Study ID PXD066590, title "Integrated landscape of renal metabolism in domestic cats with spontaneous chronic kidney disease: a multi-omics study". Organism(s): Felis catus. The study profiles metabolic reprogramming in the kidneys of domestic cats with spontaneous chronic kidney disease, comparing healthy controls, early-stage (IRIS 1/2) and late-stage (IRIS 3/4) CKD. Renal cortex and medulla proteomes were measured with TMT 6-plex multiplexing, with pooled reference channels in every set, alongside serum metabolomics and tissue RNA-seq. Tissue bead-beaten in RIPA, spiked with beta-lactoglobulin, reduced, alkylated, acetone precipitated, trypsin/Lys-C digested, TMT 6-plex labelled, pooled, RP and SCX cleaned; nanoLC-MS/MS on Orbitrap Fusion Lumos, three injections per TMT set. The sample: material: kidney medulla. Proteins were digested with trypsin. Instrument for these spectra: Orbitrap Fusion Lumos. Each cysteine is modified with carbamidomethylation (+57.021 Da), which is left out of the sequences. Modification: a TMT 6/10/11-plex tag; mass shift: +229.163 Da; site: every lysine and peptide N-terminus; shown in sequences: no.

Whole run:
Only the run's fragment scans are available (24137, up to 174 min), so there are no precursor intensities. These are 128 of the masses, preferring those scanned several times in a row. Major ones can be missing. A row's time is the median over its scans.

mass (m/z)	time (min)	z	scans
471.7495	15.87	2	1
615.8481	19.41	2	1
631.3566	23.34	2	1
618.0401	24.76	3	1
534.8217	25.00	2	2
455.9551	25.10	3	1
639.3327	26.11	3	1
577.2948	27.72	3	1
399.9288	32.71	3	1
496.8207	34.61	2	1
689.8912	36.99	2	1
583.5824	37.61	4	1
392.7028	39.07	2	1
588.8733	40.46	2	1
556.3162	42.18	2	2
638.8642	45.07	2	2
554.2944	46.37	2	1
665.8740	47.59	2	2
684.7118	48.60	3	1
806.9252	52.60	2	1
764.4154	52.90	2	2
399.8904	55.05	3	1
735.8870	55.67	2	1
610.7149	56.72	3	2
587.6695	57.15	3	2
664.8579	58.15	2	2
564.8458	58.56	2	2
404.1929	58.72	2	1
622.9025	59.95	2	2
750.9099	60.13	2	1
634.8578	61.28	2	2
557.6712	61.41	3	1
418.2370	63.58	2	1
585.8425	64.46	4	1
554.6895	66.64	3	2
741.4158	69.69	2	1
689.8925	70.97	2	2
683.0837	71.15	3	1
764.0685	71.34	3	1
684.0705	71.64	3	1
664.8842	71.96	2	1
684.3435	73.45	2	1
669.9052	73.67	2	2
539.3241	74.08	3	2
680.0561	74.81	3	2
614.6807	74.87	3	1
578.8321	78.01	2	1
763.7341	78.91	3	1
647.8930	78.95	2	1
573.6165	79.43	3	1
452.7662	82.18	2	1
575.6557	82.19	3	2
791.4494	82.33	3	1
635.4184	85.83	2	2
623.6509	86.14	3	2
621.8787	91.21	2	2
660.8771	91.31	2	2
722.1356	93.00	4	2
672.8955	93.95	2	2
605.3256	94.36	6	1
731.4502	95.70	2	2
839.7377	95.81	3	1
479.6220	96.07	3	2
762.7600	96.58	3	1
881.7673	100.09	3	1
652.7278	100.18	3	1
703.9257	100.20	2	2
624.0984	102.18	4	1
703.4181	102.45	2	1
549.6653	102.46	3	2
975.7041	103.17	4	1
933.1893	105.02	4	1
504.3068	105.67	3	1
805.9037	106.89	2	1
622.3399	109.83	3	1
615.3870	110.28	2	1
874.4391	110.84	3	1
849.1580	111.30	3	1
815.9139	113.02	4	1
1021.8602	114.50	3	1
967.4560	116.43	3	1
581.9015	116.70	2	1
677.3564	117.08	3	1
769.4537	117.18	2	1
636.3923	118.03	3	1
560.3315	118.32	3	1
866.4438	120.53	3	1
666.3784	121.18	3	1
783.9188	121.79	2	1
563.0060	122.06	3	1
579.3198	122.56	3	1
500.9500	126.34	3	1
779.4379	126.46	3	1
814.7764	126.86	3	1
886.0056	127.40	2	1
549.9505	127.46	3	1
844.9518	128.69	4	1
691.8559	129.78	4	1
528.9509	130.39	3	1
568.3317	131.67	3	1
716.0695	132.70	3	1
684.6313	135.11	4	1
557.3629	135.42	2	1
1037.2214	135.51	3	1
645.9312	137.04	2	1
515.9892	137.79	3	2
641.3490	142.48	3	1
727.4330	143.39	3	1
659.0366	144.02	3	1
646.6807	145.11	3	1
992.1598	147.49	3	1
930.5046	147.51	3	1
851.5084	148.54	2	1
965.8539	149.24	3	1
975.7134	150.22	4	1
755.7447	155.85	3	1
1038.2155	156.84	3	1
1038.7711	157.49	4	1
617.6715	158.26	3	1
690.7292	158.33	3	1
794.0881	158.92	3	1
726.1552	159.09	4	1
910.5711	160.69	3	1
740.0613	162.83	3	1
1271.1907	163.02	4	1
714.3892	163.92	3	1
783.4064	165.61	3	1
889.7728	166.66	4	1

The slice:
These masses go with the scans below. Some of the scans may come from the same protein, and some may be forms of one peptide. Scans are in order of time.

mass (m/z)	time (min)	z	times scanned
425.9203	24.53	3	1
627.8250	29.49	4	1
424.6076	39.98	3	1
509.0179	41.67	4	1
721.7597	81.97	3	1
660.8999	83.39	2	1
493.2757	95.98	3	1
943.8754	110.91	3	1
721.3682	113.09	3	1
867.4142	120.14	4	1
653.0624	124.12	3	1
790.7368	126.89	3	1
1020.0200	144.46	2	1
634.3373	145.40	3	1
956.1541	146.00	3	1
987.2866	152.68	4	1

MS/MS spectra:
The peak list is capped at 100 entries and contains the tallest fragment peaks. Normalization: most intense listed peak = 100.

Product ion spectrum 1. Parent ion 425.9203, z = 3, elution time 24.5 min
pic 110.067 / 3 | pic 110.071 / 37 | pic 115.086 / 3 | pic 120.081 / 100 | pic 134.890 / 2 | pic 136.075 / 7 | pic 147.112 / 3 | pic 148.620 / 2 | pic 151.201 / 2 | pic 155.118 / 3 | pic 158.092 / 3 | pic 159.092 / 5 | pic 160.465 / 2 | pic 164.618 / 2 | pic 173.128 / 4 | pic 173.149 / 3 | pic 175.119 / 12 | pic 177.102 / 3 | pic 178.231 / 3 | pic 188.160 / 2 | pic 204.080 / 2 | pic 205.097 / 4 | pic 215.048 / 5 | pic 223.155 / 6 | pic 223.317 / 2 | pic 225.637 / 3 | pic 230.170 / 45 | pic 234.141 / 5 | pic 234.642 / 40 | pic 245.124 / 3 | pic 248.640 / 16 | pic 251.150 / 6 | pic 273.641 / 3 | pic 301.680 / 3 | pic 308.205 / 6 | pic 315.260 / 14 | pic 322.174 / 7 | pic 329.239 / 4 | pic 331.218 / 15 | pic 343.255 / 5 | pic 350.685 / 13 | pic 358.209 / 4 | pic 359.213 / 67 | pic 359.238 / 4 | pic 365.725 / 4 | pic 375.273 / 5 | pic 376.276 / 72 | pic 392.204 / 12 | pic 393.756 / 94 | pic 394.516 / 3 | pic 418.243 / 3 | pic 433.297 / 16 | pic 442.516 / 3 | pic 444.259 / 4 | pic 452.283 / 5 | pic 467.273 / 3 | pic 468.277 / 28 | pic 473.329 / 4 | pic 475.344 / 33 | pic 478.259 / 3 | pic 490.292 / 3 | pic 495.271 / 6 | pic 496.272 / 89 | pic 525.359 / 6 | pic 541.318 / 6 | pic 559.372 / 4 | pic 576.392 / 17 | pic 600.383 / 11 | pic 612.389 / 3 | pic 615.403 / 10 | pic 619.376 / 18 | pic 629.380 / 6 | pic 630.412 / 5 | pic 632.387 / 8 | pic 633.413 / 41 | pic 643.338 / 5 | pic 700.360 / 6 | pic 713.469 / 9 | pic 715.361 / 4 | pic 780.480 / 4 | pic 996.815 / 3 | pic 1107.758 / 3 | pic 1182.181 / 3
Peak assignments: {"110.071": "imm(H)", "120.081": "imm(F)", "177.102": "int(FG-CO)", "205.097": "int(FG)", "230.170": "tag ion", "248.640": "b2++", "308.205": "y4-H2O++", "322.174": "b3++", "331.218": "a1", "350.685": "b4++", "359.213": "b1", "376.276": "y1", "392.204": "b5-H2O++", "468.277": "a2", "475.344": "y2", "478.259": "b2-H2O", "496.272": "b2", "576.392": "y3", "615.403": "y4-H2O", "633.413": "y4", "643.338": "b3", "700.360": "b4", "780.480": "y5"}
Peptide: EHFGTVK
Reliability: firm
Alternatives: none in contention

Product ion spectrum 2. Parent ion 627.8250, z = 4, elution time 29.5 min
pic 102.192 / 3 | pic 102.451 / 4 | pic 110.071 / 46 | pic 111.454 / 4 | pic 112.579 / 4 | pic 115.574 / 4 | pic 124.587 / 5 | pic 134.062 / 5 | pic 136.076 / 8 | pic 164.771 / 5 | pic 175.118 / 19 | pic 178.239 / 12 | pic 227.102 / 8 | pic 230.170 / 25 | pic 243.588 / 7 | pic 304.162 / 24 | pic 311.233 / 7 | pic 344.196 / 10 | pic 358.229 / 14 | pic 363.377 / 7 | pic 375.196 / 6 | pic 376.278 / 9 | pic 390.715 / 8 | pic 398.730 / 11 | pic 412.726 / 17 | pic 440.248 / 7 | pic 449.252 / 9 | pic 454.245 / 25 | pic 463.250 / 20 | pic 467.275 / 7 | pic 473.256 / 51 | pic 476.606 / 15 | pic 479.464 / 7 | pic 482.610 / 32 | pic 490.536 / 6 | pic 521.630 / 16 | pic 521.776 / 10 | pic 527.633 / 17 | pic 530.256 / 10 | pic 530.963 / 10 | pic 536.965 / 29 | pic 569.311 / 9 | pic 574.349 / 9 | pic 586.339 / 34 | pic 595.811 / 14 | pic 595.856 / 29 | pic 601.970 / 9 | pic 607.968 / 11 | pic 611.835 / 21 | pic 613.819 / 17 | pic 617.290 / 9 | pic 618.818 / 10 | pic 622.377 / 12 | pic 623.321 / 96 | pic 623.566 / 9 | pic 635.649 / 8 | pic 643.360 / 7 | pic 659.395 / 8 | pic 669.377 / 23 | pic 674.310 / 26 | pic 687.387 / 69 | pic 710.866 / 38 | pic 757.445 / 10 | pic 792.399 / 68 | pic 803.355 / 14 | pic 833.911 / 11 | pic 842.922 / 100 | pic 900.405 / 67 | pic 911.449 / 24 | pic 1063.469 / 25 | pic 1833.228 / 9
Peak assignments: {"110.071": "imm(H)", "136.076": "imm(Y)", "175.118": "y1", "227.102": "int(PE)", "230.170": "tag ion", "304.162": "y2", "358.229": "b1", "412.726": "b5++", "454.245": "b6-H2O++", "463.250": "b6++", "473.256": "b2", "482.610": "b8+++", "530.256": "y4", "536.965": "b9+++", "569.311": "b10+++", "586.339": "b3", "607.968": "y13+++", "617.290": "y5", "622.377": "int(TYK)", "623.321": "p-H2O++++", "623.566": "p-NH3++++", "659.395": "a4", "669.377": "b4-H2O", "674.310": "y6", "687.387": "b4", "710.866": "y10++", "792.399": "y11++", "803.355": "y7", "833.911": "y12-H2O++", "842.922": "y12++", "900.405": "y8", "911.449": "y13++", "1063.469": "y9"}
Peptide: QDITHTYKYPEGSPEER
Reliability: firm
Alternatives: none in contention

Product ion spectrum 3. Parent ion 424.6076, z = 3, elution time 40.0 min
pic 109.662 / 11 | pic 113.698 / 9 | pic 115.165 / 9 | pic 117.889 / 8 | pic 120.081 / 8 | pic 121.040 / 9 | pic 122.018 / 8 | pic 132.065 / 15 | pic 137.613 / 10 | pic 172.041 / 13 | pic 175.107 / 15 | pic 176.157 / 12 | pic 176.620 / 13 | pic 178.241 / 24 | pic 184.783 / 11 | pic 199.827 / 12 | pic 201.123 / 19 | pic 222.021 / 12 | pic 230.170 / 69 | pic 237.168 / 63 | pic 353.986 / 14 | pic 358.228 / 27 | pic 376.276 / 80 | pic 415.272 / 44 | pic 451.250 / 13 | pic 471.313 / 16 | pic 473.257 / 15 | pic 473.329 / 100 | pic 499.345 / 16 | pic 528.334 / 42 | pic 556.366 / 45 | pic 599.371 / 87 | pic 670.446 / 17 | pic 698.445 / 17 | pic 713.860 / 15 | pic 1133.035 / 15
Peak assignments: {"201.123": "int(VT)", "230.170": "tag ion", "237.168": "y2++", "358.228": "b1", "376.276": "y1", "471.313": "b2", "473.329": "y2", "528.334": "b3", "556.366": "y3-H2O", "599.371": "b4", "670.446": "a5", "698.445": "b5"}
Peptide: QLGAVTPK
Reliability: firm
Alternatives: none in contention

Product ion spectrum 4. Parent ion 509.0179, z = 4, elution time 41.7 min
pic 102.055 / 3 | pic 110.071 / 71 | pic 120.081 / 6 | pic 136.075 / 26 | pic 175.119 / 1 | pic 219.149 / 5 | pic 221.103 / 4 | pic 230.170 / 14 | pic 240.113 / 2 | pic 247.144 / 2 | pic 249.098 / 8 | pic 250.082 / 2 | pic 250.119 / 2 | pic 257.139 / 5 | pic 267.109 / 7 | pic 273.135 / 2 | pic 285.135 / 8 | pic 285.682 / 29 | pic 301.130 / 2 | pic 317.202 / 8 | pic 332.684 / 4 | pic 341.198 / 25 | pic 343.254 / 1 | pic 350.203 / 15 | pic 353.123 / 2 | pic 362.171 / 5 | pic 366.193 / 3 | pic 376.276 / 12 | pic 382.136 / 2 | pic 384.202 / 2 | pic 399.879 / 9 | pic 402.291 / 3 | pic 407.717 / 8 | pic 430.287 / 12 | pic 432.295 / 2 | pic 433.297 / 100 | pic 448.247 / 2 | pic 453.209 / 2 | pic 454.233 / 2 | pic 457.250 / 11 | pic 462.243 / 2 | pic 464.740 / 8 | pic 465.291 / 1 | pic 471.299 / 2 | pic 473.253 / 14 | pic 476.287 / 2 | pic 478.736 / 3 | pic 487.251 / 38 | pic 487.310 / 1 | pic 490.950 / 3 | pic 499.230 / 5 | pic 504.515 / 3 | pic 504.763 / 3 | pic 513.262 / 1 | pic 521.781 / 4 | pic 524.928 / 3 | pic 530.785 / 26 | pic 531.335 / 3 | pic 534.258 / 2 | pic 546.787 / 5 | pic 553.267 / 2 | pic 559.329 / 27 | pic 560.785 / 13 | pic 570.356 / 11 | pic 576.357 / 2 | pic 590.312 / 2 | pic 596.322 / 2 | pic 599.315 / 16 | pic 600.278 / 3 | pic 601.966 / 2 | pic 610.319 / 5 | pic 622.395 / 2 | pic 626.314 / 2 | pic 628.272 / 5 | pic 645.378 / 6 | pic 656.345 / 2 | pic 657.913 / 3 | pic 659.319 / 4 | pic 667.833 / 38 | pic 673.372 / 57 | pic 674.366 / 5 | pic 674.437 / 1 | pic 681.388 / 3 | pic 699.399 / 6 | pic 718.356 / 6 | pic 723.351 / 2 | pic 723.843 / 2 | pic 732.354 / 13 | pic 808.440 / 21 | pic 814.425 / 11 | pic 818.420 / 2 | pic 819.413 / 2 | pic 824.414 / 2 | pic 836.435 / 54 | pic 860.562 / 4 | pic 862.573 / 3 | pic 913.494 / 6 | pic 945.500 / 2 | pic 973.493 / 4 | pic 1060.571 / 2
Peak assignments: {"102.055": "imm(E)", "110.071": "imm(H)", "120.081": "imm(F)", "136.075": "imm(Y)", "219.149": "int(FV-CO)", "230.170": "tag ion", "247.144": "int(FV)", "249.098": "int(EH-H2O)", "257.139": "int(HF-CO)", "267.109": "int(EH)", "273.135": "int(YH-CO)", "285.135": "int(HF)", "285.682": "y3++", "301.130": "int(YH)", "317.202": "b1", "341.198": "y4-H2O++", "350.203": "y4++", "362.171": "int(FVD)", "376.276": "y1", "382.136": "int(DEH)", "384.202": "int(HFV)", "399.879": "y8+++", "402.291": "a2", "407.717": "y5++", "430.287": "b2", "433.297": "y2", "448.247": "y6-H2O++", "454.233": "y9+++", "457.250": "y6++", "478.736": "b6-NH3++", "487.251": "b6++", "499.230": "int(HFVD)", "504.515": "p-H2O++++", "504.763": "p-NH3++++", "521.781": "y7-H2O++", "530.785": "y7++", "531.335": "a3", "534.258": "b11+++", "553.267": "b12+++", "559.329": "b3", "560.785": "b7++", "570.356": "y3", "590.312": "y8-H2O++", "599.315": "y8++", "610.319": "b8++", "645.378": "a4", "656.345": "b4-NH3", "659.319": "b9-NH3++", "667.833": "b9++", "673.372": "b4", "681.388": "y4-H2O", "699.399": "y4", "723.351": "b10-H2O++", "723.843": "b10-NH3++", "732.354": "b10++", "808.440": "a5", "814.425": "y5", "818.420": "b5-H2O", "819.413": "b5-NH3", "836.435": "b5", "913.494": "y6", "945.500": "a6", "973.493": "b6", "1060.571": "y7"}
Peptide: SLENYHFVDEHGK
Reliability: firm
Alternatives: none in contention

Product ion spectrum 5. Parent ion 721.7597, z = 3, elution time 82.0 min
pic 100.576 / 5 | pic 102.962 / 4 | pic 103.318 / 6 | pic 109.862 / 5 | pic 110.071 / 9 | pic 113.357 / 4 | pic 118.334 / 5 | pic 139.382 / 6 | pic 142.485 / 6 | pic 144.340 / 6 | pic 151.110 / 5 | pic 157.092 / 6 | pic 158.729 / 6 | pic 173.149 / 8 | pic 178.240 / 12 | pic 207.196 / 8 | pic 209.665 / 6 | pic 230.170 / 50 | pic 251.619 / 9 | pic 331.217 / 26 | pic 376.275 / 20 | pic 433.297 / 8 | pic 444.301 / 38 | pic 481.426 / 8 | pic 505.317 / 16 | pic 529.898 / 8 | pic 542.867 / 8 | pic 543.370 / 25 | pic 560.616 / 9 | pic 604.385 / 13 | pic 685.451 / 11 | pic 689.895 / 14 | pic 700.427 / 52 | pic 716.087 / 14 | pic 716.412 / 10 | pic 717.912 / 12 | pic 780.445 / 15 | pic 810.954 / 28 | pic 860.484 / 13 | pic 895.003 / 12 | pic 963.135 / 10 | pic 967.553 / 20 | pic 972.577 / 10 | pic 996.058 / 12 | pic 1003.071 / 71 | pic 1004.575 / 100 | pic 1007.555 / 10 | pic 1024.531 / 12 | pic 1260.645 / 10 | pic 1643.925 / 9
Peak assignments: {"230.170": "tag ion", "331.217": "b1", "376.275": "y1", "444.301": "b2", "505.317": "y2", "543.370": "b3", "604.385": "y3", "716.087": "p-NH3+++", "716.412": "b8++", "717.912": "y8++", "780.445": "b9++", "810.954": "y9++", "860.484": "y10++"}
Peptide: TLVWSEKEQVEK
Reliability: firm
Alternatives: none in contention

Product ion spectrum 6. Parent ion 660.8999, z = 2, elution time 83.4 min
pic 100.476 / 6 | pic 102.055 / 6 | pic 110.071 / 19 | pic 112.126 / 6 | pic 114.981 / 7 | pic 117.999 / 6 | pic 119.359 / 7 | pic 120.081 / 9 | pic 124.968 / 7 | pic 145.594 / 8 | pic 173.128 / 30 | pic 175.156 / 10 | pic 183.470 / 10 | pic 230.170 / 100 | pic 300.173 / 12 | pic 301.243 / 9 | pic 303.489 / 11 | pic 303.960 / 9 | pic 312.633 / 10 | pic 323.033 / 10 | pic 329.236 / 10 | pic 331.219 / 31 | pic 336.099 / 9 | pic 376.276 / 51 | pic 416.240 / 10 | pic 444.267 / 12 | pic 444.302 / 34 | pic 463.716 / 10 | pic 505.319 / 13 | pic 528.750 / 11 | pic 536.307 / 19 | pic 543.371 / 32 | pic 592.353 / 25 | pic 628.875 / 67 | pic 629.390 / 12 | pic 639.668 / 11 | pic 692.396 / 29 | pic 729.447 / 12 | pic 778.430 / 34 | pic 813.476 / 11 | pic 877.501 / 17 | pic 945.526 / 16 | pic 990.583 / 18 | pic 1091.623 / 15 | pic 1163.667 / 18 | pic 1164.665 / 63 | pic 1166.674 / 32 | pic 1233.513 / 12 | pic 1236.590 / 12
Against scan 5, this peptide measures about 842.47 Da lighter. Shared peaks include scan 5's b1, b2, b3, y1 and y2.
Peak assignments: {"102.055": "imm(E)", "230.170": "tag ion", "331.219": "b1", "376.276": "y1", "444.302": "b2", "505.319": "y2", "543.371": "b3", "592.353": "y3", "729.447": "b4", "778.430": "y4", "877.501": "y5", "945.526": "b6", "990.583": "y6"}
Peptide: TLVWSEK
Reliability: firm
Alternatives: none in contention

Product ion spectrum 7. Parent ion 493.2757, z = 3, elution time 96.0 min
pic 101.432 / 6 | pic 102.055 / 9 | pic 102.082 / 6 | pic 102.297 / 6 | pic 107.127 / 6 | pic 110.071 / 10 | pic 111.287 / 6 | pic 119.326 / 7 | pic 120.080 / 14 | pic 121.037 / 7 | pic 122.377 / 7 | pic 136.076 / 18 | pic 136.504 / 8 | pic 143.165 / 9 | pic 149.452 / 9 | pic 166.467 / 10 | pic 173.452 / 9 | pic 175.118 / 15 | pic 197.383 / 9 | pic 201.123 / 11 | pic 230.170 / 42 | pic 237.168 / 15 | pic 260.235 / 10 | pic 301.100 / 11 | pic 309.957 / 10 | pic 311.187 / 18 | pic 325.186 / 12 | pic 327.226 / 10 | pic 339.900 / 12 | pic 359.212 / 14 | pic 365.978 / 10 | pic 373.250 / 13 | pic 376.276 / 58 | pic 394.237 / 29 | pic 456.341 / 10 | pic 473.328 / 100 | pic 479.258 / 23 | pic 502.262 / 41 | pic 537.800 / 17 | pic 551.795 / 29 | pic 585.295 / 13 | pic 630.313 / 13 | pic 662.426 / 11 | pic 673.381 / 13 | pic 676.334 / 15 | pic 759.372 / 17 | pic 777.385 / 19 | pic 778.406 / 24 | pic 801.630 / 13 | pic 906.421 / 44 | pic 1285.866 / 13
Peak assignments: {"102.055": "imm(E)", "230.170": "tag ion", "237.168": "y2++", "359.212": "b1", "376.276": "y1", "473.328": "y2", "551.795": "y7-NH3++", "676.334": "b3", "759.372": "b4-H2O", "777.385": "b4", "906.421": "b5"}
Peptide: EMWTEVPK
Reliability: firm
Alternatives: none in contention

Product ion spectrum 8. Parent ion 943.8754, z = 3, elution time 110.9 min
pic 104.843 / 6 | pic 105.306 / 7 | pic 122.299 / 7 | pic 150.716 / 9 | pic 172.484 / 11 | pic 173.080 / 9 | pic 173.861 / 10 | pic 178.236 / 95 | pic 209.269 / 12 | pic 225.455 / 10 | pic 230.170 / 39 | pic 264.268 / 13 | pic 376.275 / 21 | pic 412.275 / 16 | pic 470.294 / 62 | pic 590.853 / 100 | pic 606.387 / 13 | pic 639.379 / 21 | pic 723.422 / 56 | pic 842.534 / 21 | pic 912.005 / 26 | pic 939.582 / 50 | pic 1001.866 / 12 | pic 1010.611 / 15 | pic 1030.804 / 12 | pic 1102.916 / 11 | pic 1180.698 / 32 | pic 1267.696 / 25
Peak assignments: {"230.170": "tag ion", "376.275": "y1", "470.294": "y6++", "590.853": "b6++", "639.379": "b7++", "723.422": "b9-H2O++", "842.534": "y5", "939.582": "y6", "1010.611": "y7", "1180.698": "b6", "1267.696": "y9"}
Peptide: KTYITDPVSVPCAPPLQQK
Reliability: good
Alternatives: none in contention

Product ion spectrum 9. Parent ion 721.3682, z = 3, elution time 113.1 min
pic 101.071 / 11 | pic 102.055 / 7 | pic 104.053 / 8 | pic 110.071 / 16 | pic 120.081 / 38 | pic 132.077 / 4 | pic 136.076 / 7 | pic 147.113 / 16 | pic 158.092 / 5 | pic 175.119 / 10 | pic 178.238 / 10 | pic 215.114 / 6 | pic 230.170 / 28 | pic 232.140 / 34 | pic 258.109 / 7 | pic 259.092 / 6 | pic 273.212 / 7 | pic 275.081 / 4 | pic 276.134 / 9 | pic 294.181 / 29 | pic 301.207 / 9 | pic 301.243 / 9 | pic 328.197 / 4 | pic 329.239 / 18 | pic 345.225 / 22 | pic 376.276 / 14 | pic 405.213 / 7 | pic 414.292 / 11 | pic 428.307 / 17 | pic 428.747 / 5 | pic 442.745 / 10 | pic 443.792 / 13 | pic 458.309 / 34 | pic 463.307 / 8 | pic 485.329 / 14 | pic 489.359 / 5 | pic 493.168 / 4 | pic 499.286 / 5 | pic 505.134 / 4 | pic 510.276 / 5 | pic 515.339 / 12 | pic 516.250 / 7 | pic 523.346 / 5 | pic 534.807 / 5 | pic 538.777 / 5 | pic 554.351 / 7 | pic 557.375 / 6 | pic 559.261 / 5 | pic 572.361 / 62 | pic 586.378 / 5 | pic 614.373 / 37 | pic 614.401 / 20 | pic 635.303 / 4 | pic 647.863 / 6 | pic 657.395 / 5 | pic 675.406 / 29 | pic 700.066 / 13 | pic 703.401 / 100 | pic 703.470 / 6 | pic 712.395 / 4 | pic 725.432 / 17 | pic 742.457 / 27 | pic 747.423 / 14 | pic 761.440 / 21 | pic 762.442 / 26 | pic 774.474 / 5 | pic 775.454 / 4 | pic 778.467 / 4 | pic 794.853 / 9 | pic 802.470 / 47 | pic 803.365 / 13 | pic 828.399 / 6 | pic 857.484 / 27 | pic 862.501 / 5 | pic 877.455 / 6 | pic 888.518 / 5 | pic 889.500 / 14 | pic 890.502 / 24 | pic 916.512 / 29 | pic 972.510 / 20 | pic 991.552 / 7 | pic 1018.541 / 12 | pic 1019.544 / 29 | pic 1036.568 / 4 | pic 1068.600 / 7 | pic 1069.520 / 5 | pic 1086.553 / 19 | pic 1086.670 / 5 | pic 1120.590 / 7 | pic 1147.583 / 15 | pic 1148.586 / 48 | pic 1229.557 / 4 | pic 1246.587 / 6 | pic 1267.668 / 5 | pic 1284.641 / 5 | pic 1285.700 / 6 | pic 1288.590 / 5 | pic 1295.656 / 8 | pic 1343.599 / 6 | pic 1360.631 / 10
Peak assignments: {"101.071": "imm(Q)", "104.053": "imm(M)", "158.092": "y1-NH3", "175.119": "y1", "215.114": "y2-NH3", "230.170": "tag ion", "232.140": "y2", "275.081": "int(NC)", "301.243": "a1", "328.197": "y3-NH3", "329.239": "b1", "345.225": "y3", "428.307": "b2", "458.309": "y4", "505.134": "int(CNDD)", "515.339": "b3", "554.351": "b4-H2O", "557.375": "y5", "572.361": "b4", "614.401": "y6", "675.406": "a5", "703.401": "b5", "725.432": "y7-NH3", "742.457": "y7", "774.474": "a6", "802.470": "b6", "857.484": "y8", "888.518": "a7", "916.512": "b7", "972.510": "y9", "1069.520": "y10-NH3", "1086.553": "y10", "1229.557": "y11-NH3", "1246.587": "y11", "1288.590": "b10-NH3", "1343.599": "y12-NH3", "1360.631": "y12"}
Peptide: VVSGMVNCNDDQGVLLGR
Reliability: firm
Alternatives: none in contention

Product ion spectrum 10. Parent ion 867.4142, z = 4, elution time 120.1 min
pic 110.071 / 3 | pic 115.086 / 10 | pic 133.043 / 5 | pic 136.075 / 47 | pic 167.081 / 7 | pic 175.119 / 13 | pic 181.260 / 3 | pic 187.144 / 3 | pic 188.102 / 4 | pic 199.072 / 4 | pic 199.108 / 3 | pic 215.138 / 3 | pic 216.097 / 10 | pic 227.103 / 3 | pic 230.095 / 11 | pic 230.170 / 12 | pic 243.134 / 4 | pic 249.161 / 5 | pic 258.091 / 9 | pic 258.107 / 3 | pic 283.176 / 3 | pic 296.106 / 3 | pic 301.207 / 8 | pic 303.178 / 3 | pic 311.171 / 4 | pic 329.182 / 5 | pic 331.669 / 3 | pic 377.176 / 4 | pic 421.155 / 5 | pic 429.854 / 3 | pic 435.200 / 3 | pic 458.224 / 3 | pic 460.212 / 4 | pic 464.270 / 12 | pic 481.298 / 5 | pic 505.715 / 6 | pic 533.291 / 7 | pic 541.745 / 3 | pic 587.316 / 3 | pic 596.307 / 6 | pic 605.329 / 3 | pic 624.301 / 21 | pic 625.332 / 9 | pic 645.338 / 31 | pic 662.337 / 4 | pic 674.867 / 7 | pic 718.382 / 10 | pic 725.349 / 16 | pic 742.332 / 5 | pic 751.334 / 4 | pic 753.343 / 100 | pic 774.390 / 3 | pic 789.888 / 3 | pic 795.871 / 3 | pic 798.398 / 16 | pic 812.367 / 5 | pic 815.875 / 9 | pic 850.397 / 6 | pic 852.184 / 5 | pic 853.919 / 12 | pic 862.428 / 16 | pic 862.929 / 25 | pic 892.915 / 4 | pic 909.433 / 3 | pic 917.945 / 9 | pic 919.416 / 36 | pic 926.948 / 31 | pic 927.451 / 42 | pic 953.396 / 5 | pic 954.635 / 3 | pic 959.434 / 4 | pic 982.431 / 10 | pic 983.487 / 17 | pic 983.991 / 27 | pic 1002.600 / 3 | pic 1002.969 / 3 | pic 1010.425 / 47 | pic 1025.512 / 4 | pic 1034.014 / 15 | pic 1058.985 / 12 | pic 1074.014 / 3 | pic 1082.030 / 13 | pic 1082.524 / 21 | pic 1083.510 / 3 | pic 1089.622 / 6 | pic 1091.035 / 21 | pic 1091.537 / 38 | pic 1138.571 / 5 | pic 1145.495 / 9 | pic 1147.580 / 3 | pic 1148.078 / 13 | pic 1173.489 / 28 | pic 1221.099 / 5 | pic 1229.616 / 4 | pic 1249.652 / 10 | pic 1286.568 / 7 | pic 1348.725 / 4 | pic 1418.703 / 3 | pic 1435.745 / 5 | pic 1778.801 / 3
Peak assignments: {"133.043": "imm(C(cam))", "136.075": "imm(Y)", "175.119": "y1", "187.144": "int(TL-CO)", "188.102": "int(NT-CO)", "199.108": "int(EP-CO)", "215.138": "int(TL)", "216.097": "int(NT)", "227.103": "int(EP)", "230.095": "int(PC-CO)", "230.170": "tag ion", "243.134": "int(LE)", "258.091": "int(PC)", "258.107": "int(EQ)", "301.207": "b1", "311.171": "int(INT-H2O)", "329.182": "int(INT)", "421.155": "int(PCY)", "435.200": "y3", "458.224": "int(NTLE)", "464.270": "b2", "587.316": "int(CSK-H2O)", "596.307": "a3", "605.329": "int(CSK)", "624.301": "b3", "625.332": "y8++", "645.338": "y5", "674.867": "y9++", "718.382": "y10++", "725.349": "a4", "753.343": "b4", "789.888": "y11-NH3++", "798.398": "y11++", "850.397": "b5", "853.919": "y12-NH3++", "862.428": "y12++", "862.929": "y12++ iso1", "917.945": "y13-H2O++", "926.948": "y13++", "927.451": "y13++ iso1", "982.431": "a6", "983.487": "y14++", "983.991": "y14++ iso1", "1002.600": "y6", "1010.425": "b6", "1034.014": "y15++", "1082.030": "y16-H2O++", "1082.524": "y16-NH3++", "1089.622": "y7", "1091.035": "y16++", "1091.537": "y16++ iso1", "1138.571": "y17-H2O++", "1145.495": "a7", "1147.580": "y17++", "1173.489": "b7", "1249.652": "y8", "1286.568": "b8", "1348.725": "y9", "1435.745": "y10"}
Peptide: AYCEPCYINTLEQCSVCSKPIMER
Reliability: firm
Alternatives: none in contention

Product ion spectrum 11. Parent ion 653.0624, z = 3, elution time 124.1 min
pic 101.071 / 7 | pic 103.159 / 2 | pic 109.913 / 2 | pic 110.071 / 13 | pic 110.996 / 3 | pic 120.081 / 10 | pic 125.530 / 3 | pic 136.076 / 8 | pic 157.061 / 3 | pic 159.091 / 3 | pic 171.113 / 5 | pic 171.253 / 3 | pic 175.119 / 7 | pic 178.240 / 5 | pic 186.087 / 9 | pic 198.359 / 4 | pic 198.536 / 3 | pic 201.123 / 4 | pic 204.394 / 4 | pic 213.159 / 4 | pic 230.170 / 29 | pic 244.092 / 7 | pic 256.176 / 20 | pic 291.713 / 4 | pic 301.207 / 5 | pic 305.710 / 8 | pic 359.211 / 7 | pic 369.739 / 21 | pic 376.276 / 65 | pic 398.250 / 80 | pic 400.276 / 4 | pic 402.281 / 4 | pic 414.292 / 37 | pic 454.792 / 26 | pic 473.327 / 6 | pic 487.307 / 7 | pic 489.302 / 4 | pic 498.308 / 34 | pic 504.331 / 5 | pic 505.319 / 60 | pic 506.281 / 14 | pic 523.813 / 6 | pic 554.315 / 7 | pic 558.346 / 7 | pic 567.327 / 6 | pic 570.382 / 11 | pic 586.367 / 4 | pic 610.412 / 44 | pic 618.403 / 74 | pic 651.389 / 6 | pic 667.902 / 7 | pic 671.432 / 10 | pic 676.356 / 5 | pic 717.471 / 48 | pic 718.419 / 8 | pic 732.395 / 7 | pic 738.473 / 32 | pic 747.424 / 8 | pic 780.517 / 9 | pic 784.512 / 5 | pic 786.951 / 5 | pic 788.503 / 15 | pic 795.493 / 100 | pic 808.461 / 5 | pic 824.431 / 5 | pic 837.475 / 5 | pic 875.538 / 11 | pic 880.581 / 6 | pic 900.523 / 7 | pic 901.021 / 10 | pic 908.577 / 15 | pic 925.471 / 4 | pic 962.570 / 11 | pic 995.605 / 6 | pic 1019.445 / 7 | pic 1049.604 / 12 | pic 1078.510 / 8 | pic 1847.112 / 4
Peak assignments: {"101.071": "imm(Q)", "171.113": "int(GL)", "186.087": "int(QG)", "201.123": "int(LS)", "213.159": "int(VL)", "230.170": "tag ion", "301.207": "b1", "376.276": "y1", "414.292": "b2", "487.307": "y2-H2O", "505.319": "y2", "610.412": "b4", "618.403": "y3", "717.471": "y4", "738.473": "b5", "788.503": "y5", "795.493": "b6", "875.538": "y6", "880.581": "a7", "908.577": "b7", "962.570": "y7", "995.605": "b8", "1049.604": "y8"}
Peptide: ALPVQGLSSSAVLEK
Reliability: firm
Alternatives: none in contention

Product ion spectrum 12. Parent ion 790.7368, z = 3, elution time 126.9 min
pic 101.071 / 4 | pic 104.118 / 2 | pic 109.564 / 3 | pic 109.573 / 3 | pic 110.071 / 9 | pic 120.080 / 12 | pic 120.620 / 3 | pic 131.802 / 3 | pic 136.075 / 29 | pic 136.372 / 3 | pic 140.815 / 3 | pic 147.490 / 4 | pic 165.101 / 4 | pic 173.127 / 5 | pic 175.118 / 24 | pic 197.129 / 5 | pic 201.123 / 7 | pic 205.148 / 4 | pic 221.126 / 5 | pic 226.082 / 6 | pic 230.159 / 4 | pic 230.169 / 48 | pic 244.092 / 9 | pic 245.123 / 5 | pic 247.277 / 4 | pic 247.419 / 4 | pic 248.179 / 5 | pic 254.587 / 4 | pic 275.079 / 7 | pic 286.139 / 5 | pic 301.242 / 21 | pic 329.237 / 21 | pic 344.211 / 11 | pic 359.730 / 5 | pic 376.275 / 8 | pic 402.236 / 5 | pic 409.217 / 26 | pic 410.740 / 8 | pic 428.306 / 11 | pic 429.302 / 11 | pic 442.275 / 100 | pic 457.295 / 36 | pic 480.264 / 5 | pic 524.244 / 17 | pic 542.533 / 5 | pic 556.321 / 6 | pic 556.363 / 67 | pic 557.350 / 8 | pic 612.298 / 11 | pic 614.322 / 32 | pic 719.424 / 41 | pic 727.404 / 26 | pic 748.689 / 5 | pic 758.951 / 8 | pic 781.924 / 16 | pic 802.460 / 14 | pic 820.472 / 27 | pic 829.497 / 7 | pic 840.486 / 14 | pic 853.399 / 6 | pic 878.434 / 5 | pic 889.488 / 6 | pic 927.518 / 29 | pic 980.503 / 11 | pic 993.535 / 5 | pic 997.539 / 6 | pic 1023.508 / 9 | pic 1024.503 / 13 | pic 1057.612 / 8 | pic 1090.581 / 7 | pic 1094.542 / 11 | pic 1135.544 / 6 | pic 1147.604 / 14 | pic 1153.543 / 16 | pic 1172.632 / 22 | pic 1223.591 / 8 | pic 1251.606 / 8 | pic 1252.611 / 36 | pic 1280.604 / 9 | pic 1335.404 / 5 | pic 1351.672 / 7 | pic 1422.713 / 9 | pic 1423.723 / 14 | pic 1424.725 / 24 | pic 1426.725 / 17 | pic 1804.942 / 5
Peak assignments: {"136.075": "imm(Y)", "173.127": "int(SL-CO)", "175.118": "y1", "197.129": "int(PV)", "201.123": "int(SL)", "226.082": "int(NE-H2O)", "230.169": "tag ion", "244.092": "int(NE)", "275.079": "int(CN)", "286.139": "int(IGD)", "344.211": "b1", "429.302": "a2", "442.275": "y4", "457.295": "b2", "556.363": "b3", "614.322": "y6", "719.424": "b4", "727.404": "y7", "802.460": "b5-H2O", "820.472": "b5", "840.486": "y8", "927.518": "y9", "980.503": "b6", "1090.581": "y10", "1094.542": "b7", "1147.604": "y11", "1223.591": "b8", "1252.611": "a9", "1280.604": "b9"}
Peptide: NIVYTCNEGYSLIGDPVAR
Reliability: firm
Alternatives: none in contention

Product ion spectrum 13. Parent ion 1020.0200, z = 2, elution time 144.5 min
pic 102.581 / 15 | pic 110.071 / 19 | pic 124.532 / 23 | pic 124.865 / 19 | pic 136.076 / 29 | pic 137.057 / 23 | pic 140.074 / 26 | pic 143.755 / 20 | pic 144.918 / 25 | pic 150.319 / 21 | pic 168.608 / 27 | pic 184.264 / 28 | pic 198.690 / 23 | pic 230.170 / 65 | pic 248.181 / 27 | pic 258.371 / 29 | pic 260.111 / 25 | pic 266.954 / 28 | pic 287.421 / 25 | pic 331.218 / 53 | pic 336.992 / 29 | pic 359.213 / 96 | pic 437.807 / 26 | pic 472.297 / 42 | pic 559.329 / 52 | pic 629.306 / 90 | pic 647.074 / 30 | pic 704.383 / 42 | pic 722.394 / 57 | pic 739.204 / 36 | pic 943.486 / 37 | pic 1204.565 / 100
Peak assignments: {"136.076": "imm(Y)", "230.170": "tag ion", "331.218": "a1", "359.213": "b1", "472.297": "b2", "559.329": "b3", "629.306": "y5", "704.383": "b4-H2O", "722.394": "b4", "1204.565": "y10"}
Peptide: ELSYLPSLYDYGAYR
Reliability: good
Alternatives: none in contention

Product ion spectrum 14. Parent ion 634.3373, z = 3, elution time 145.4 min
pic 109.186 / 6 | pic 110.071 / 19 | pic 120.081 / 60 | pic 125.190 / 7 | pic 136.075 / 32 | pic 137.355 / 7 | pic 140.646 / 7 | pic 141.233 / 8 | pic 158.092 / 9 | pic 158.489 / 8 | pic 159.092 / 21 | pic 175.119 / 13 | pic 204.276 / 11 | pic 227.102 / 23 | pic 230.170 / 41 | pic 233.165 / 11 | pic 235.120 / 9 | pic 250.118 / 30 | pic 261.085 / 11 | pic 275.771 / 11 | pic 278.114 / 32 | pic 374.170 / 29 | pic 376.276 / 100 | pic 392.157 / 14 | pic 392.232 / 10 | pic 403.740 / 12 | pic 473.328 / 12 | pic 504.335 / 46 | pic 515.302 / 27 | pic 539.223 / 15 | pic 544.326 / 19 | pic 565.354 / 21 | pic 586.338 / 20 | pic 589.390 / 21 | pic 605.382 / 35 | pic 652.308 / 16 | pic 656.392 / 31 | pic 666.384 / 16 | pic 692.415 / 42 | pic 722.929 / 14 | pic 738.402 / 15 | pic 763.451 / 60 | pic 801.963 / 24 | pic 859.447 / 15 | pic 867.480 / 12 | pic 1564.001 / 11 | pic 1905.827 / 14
Peak assignments: none made
Peptide: unknown

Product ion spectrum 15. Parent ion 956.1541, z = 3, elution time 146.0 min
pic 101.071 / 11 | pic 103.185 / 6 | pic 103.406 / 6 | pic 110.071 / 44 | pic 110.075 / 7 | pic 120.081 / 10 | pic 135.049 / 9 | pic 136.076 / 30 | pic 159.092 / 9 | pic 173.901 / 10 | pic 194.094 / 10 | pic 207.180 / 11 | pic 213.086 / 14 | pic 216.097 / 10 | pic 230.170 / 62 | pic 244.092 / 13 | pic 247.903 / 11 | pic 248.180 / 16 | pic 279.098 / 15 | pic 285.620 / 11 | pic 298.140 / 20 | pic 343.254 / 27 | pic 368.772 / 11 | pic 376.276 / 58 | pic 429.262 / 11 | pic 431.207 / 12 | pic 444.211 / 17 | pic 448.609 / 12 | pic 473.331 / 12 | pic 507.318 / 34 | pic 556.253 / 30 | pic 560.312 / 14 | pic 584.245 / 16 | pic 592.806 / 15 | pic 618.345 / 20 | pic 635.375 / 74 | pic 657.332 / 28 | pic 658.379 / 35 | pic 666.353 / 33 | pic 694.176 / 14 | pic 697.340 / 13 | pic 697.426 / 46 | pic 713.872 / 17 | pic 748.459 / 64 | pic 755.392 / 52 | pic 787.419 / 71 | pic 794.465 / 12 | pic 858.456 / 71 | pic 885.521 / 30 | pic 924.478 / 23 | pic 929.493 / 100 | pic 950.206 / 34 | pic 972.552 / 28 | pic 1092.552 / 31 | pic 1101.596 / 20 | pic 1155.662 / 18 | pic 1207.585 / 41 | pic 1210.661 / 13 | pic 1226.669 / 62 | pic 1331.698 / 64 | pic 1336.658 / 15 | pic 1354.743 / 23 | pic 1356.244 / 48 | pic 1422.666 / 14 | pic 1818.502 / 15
Peak assignments: {"101.071": "imm(Q)", "110.071": "imm(H)", "120.081": "imm(F)", "136.076": "imm(Y)", "159.092": "imm(W)", "213.086": "int(PD)", "216.097": "int(QS)", "230.170": "tag ion", "244.092": "int(DQ)", "279.098": "int(YD)", "343.254": "b1", "376.276": "y1", "444.211": "int(DQSL)", "507.318": "y2", "560.312": "y7++", "584.245": "int(PDFSH)", "618.345": "y3-NH3", "635.375": "y3", "658.379": "b3", "666.353": "y9++", "748.459": "y4", "787.419": "b4", "858.456": "b5", "885.521": "y5", "929.493": "b6", "972.552": "y6", "1092.552": "b7", "1207.585": "b8", "1331.698": "y9", "1422.666": "b10"}
Peptide: LWEEAAYDQSLPDFSHIQMK
Reliability: firm
Alternatives: none in contention

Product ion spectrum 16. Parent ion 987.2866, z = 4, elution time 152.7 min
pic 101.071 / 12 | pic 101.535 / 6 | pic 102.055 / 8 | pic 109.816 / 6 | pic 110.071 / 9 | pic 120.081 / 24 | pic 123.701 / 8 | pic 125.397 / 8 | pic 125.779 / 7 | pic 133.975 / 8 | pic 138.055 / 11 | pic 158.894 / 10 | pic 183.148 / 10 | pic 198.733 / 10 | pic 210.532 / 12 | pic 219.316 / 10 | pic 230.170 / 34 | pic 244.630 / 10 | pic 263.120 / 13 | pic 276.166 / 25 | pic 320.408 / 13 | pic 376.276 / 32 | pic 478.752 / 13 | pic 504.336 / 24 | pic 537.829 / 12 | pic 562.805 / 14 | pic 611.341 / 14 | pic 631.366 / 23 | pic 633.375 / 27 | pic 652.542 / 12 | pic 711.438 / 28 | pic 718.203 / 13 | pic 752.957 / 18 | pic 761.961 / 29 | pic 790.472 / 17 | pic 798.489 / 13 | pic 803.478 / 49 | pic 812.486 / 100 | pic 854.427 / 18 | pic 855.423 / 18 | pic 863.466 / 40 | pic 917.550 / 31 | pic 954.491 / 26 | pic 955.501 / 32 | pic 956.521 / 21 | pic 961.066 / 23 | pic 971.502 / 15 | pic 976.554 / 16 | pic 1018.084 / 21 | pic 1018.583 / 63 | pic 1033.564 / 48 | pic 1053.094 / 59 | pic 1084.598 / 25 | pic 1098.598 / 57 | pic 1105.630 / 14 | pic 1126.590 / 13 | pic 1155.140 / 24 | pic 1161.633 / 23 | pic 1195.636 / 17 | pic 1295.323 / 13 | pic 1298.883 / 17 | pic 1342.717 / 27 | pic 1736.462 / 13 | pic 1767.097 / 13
Peak assignments: {"101.071": "imm(Q)", "102.055": "imm(E)", "120.081": "imm(F)", "230.170": "tag ion", "376.276": "y1", "504.336": "y2", "633.375": "y3", "711.438": "b11++", "752.957": "b12-H2O++", "761.961": "b12++", "803.478": "b13-H2O++", "812.486": "b13++", "863.466": "y5", "917.550": "b15++", "961.066": "b16++", "976.554": "y6", "1018.583": "b17++", "1033.564": "y7", "1098.598": "b18++", "1155.140": "b19++", "1161.633": "y9"}
Peptide: LVAEVSLRNPLTTPLSDCIFTVEGAGLTEEQK
Reliability: good
Alternatives: none in contention

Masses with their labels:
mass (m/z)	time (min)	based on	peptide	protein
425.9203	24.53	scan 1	EHFGTVK	TSN
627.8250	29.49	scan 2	QDITHTYKYPEGSPEER	TGM2
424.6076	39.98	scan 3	QLGAVTPK	SEC14L2
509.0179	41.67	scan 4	SLENYHFVDEHGK	CLINT1
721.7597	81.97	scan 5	TLVWSEKEQVEK	LTA4H
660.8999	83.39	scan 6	TLVWSEK	LTA4H
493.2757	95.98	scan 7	EMWTEVPK	SNRPD2
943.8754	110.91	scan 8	KTYITDPVSVPCAPPLQQK	LPP
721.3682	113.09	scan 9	VVSGMVNCNDDQGVLLGR	TGM2
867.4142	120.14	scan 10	AYCEPCYINTLEQCSVCSKPIMER	LPP
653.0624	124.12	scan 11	ALPVQGLSSSAVLEK	SGPL1
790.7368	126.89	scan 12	NIVYTCNEGYSLIGDPVAR	Complement component C7 (A0ABI7YWA4)
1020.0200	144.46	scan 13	ELSYLPSLYDYGAYR	Complement component C7 (A0ABI7YWA4)
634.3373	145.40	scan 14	no label	-
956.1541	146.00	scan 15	LWEEAAYDQSLPDFSHIQMK	BSND
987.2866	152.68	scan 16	LVAEVSLRNPLTTPLSDCIFTVEGAGLTEEQK	TGM2

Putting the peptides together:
- Scans 2, 9 and 16: 3 peptides of Protein-glutamine gamma-glutamyltransferase 2 (TGM2, A0ABI7XZM1). These scans cover residues 326-343, 540-556 and 706-737 of its 790 residues.
- Scans 5 and 6: 2 peptides of Leukotriene A(4) hydrolase (LTA4H, A0ABI7XWI5). These scans cover residues 219-230 of its 619 residues.
- Scans 8 and 10: 2 peptides of LIM zinc-binding domain-containing protein (LPP, A0ABI8AAJ6). These scans cover residues 378-396 and 488-511 of its 637 residues.
- Scans 12 and 13: 2 peptides of Complement component C7 (C7, A0ABI7YWA4). These scans cover residues 300-314 and 644-662 of its 893 residues.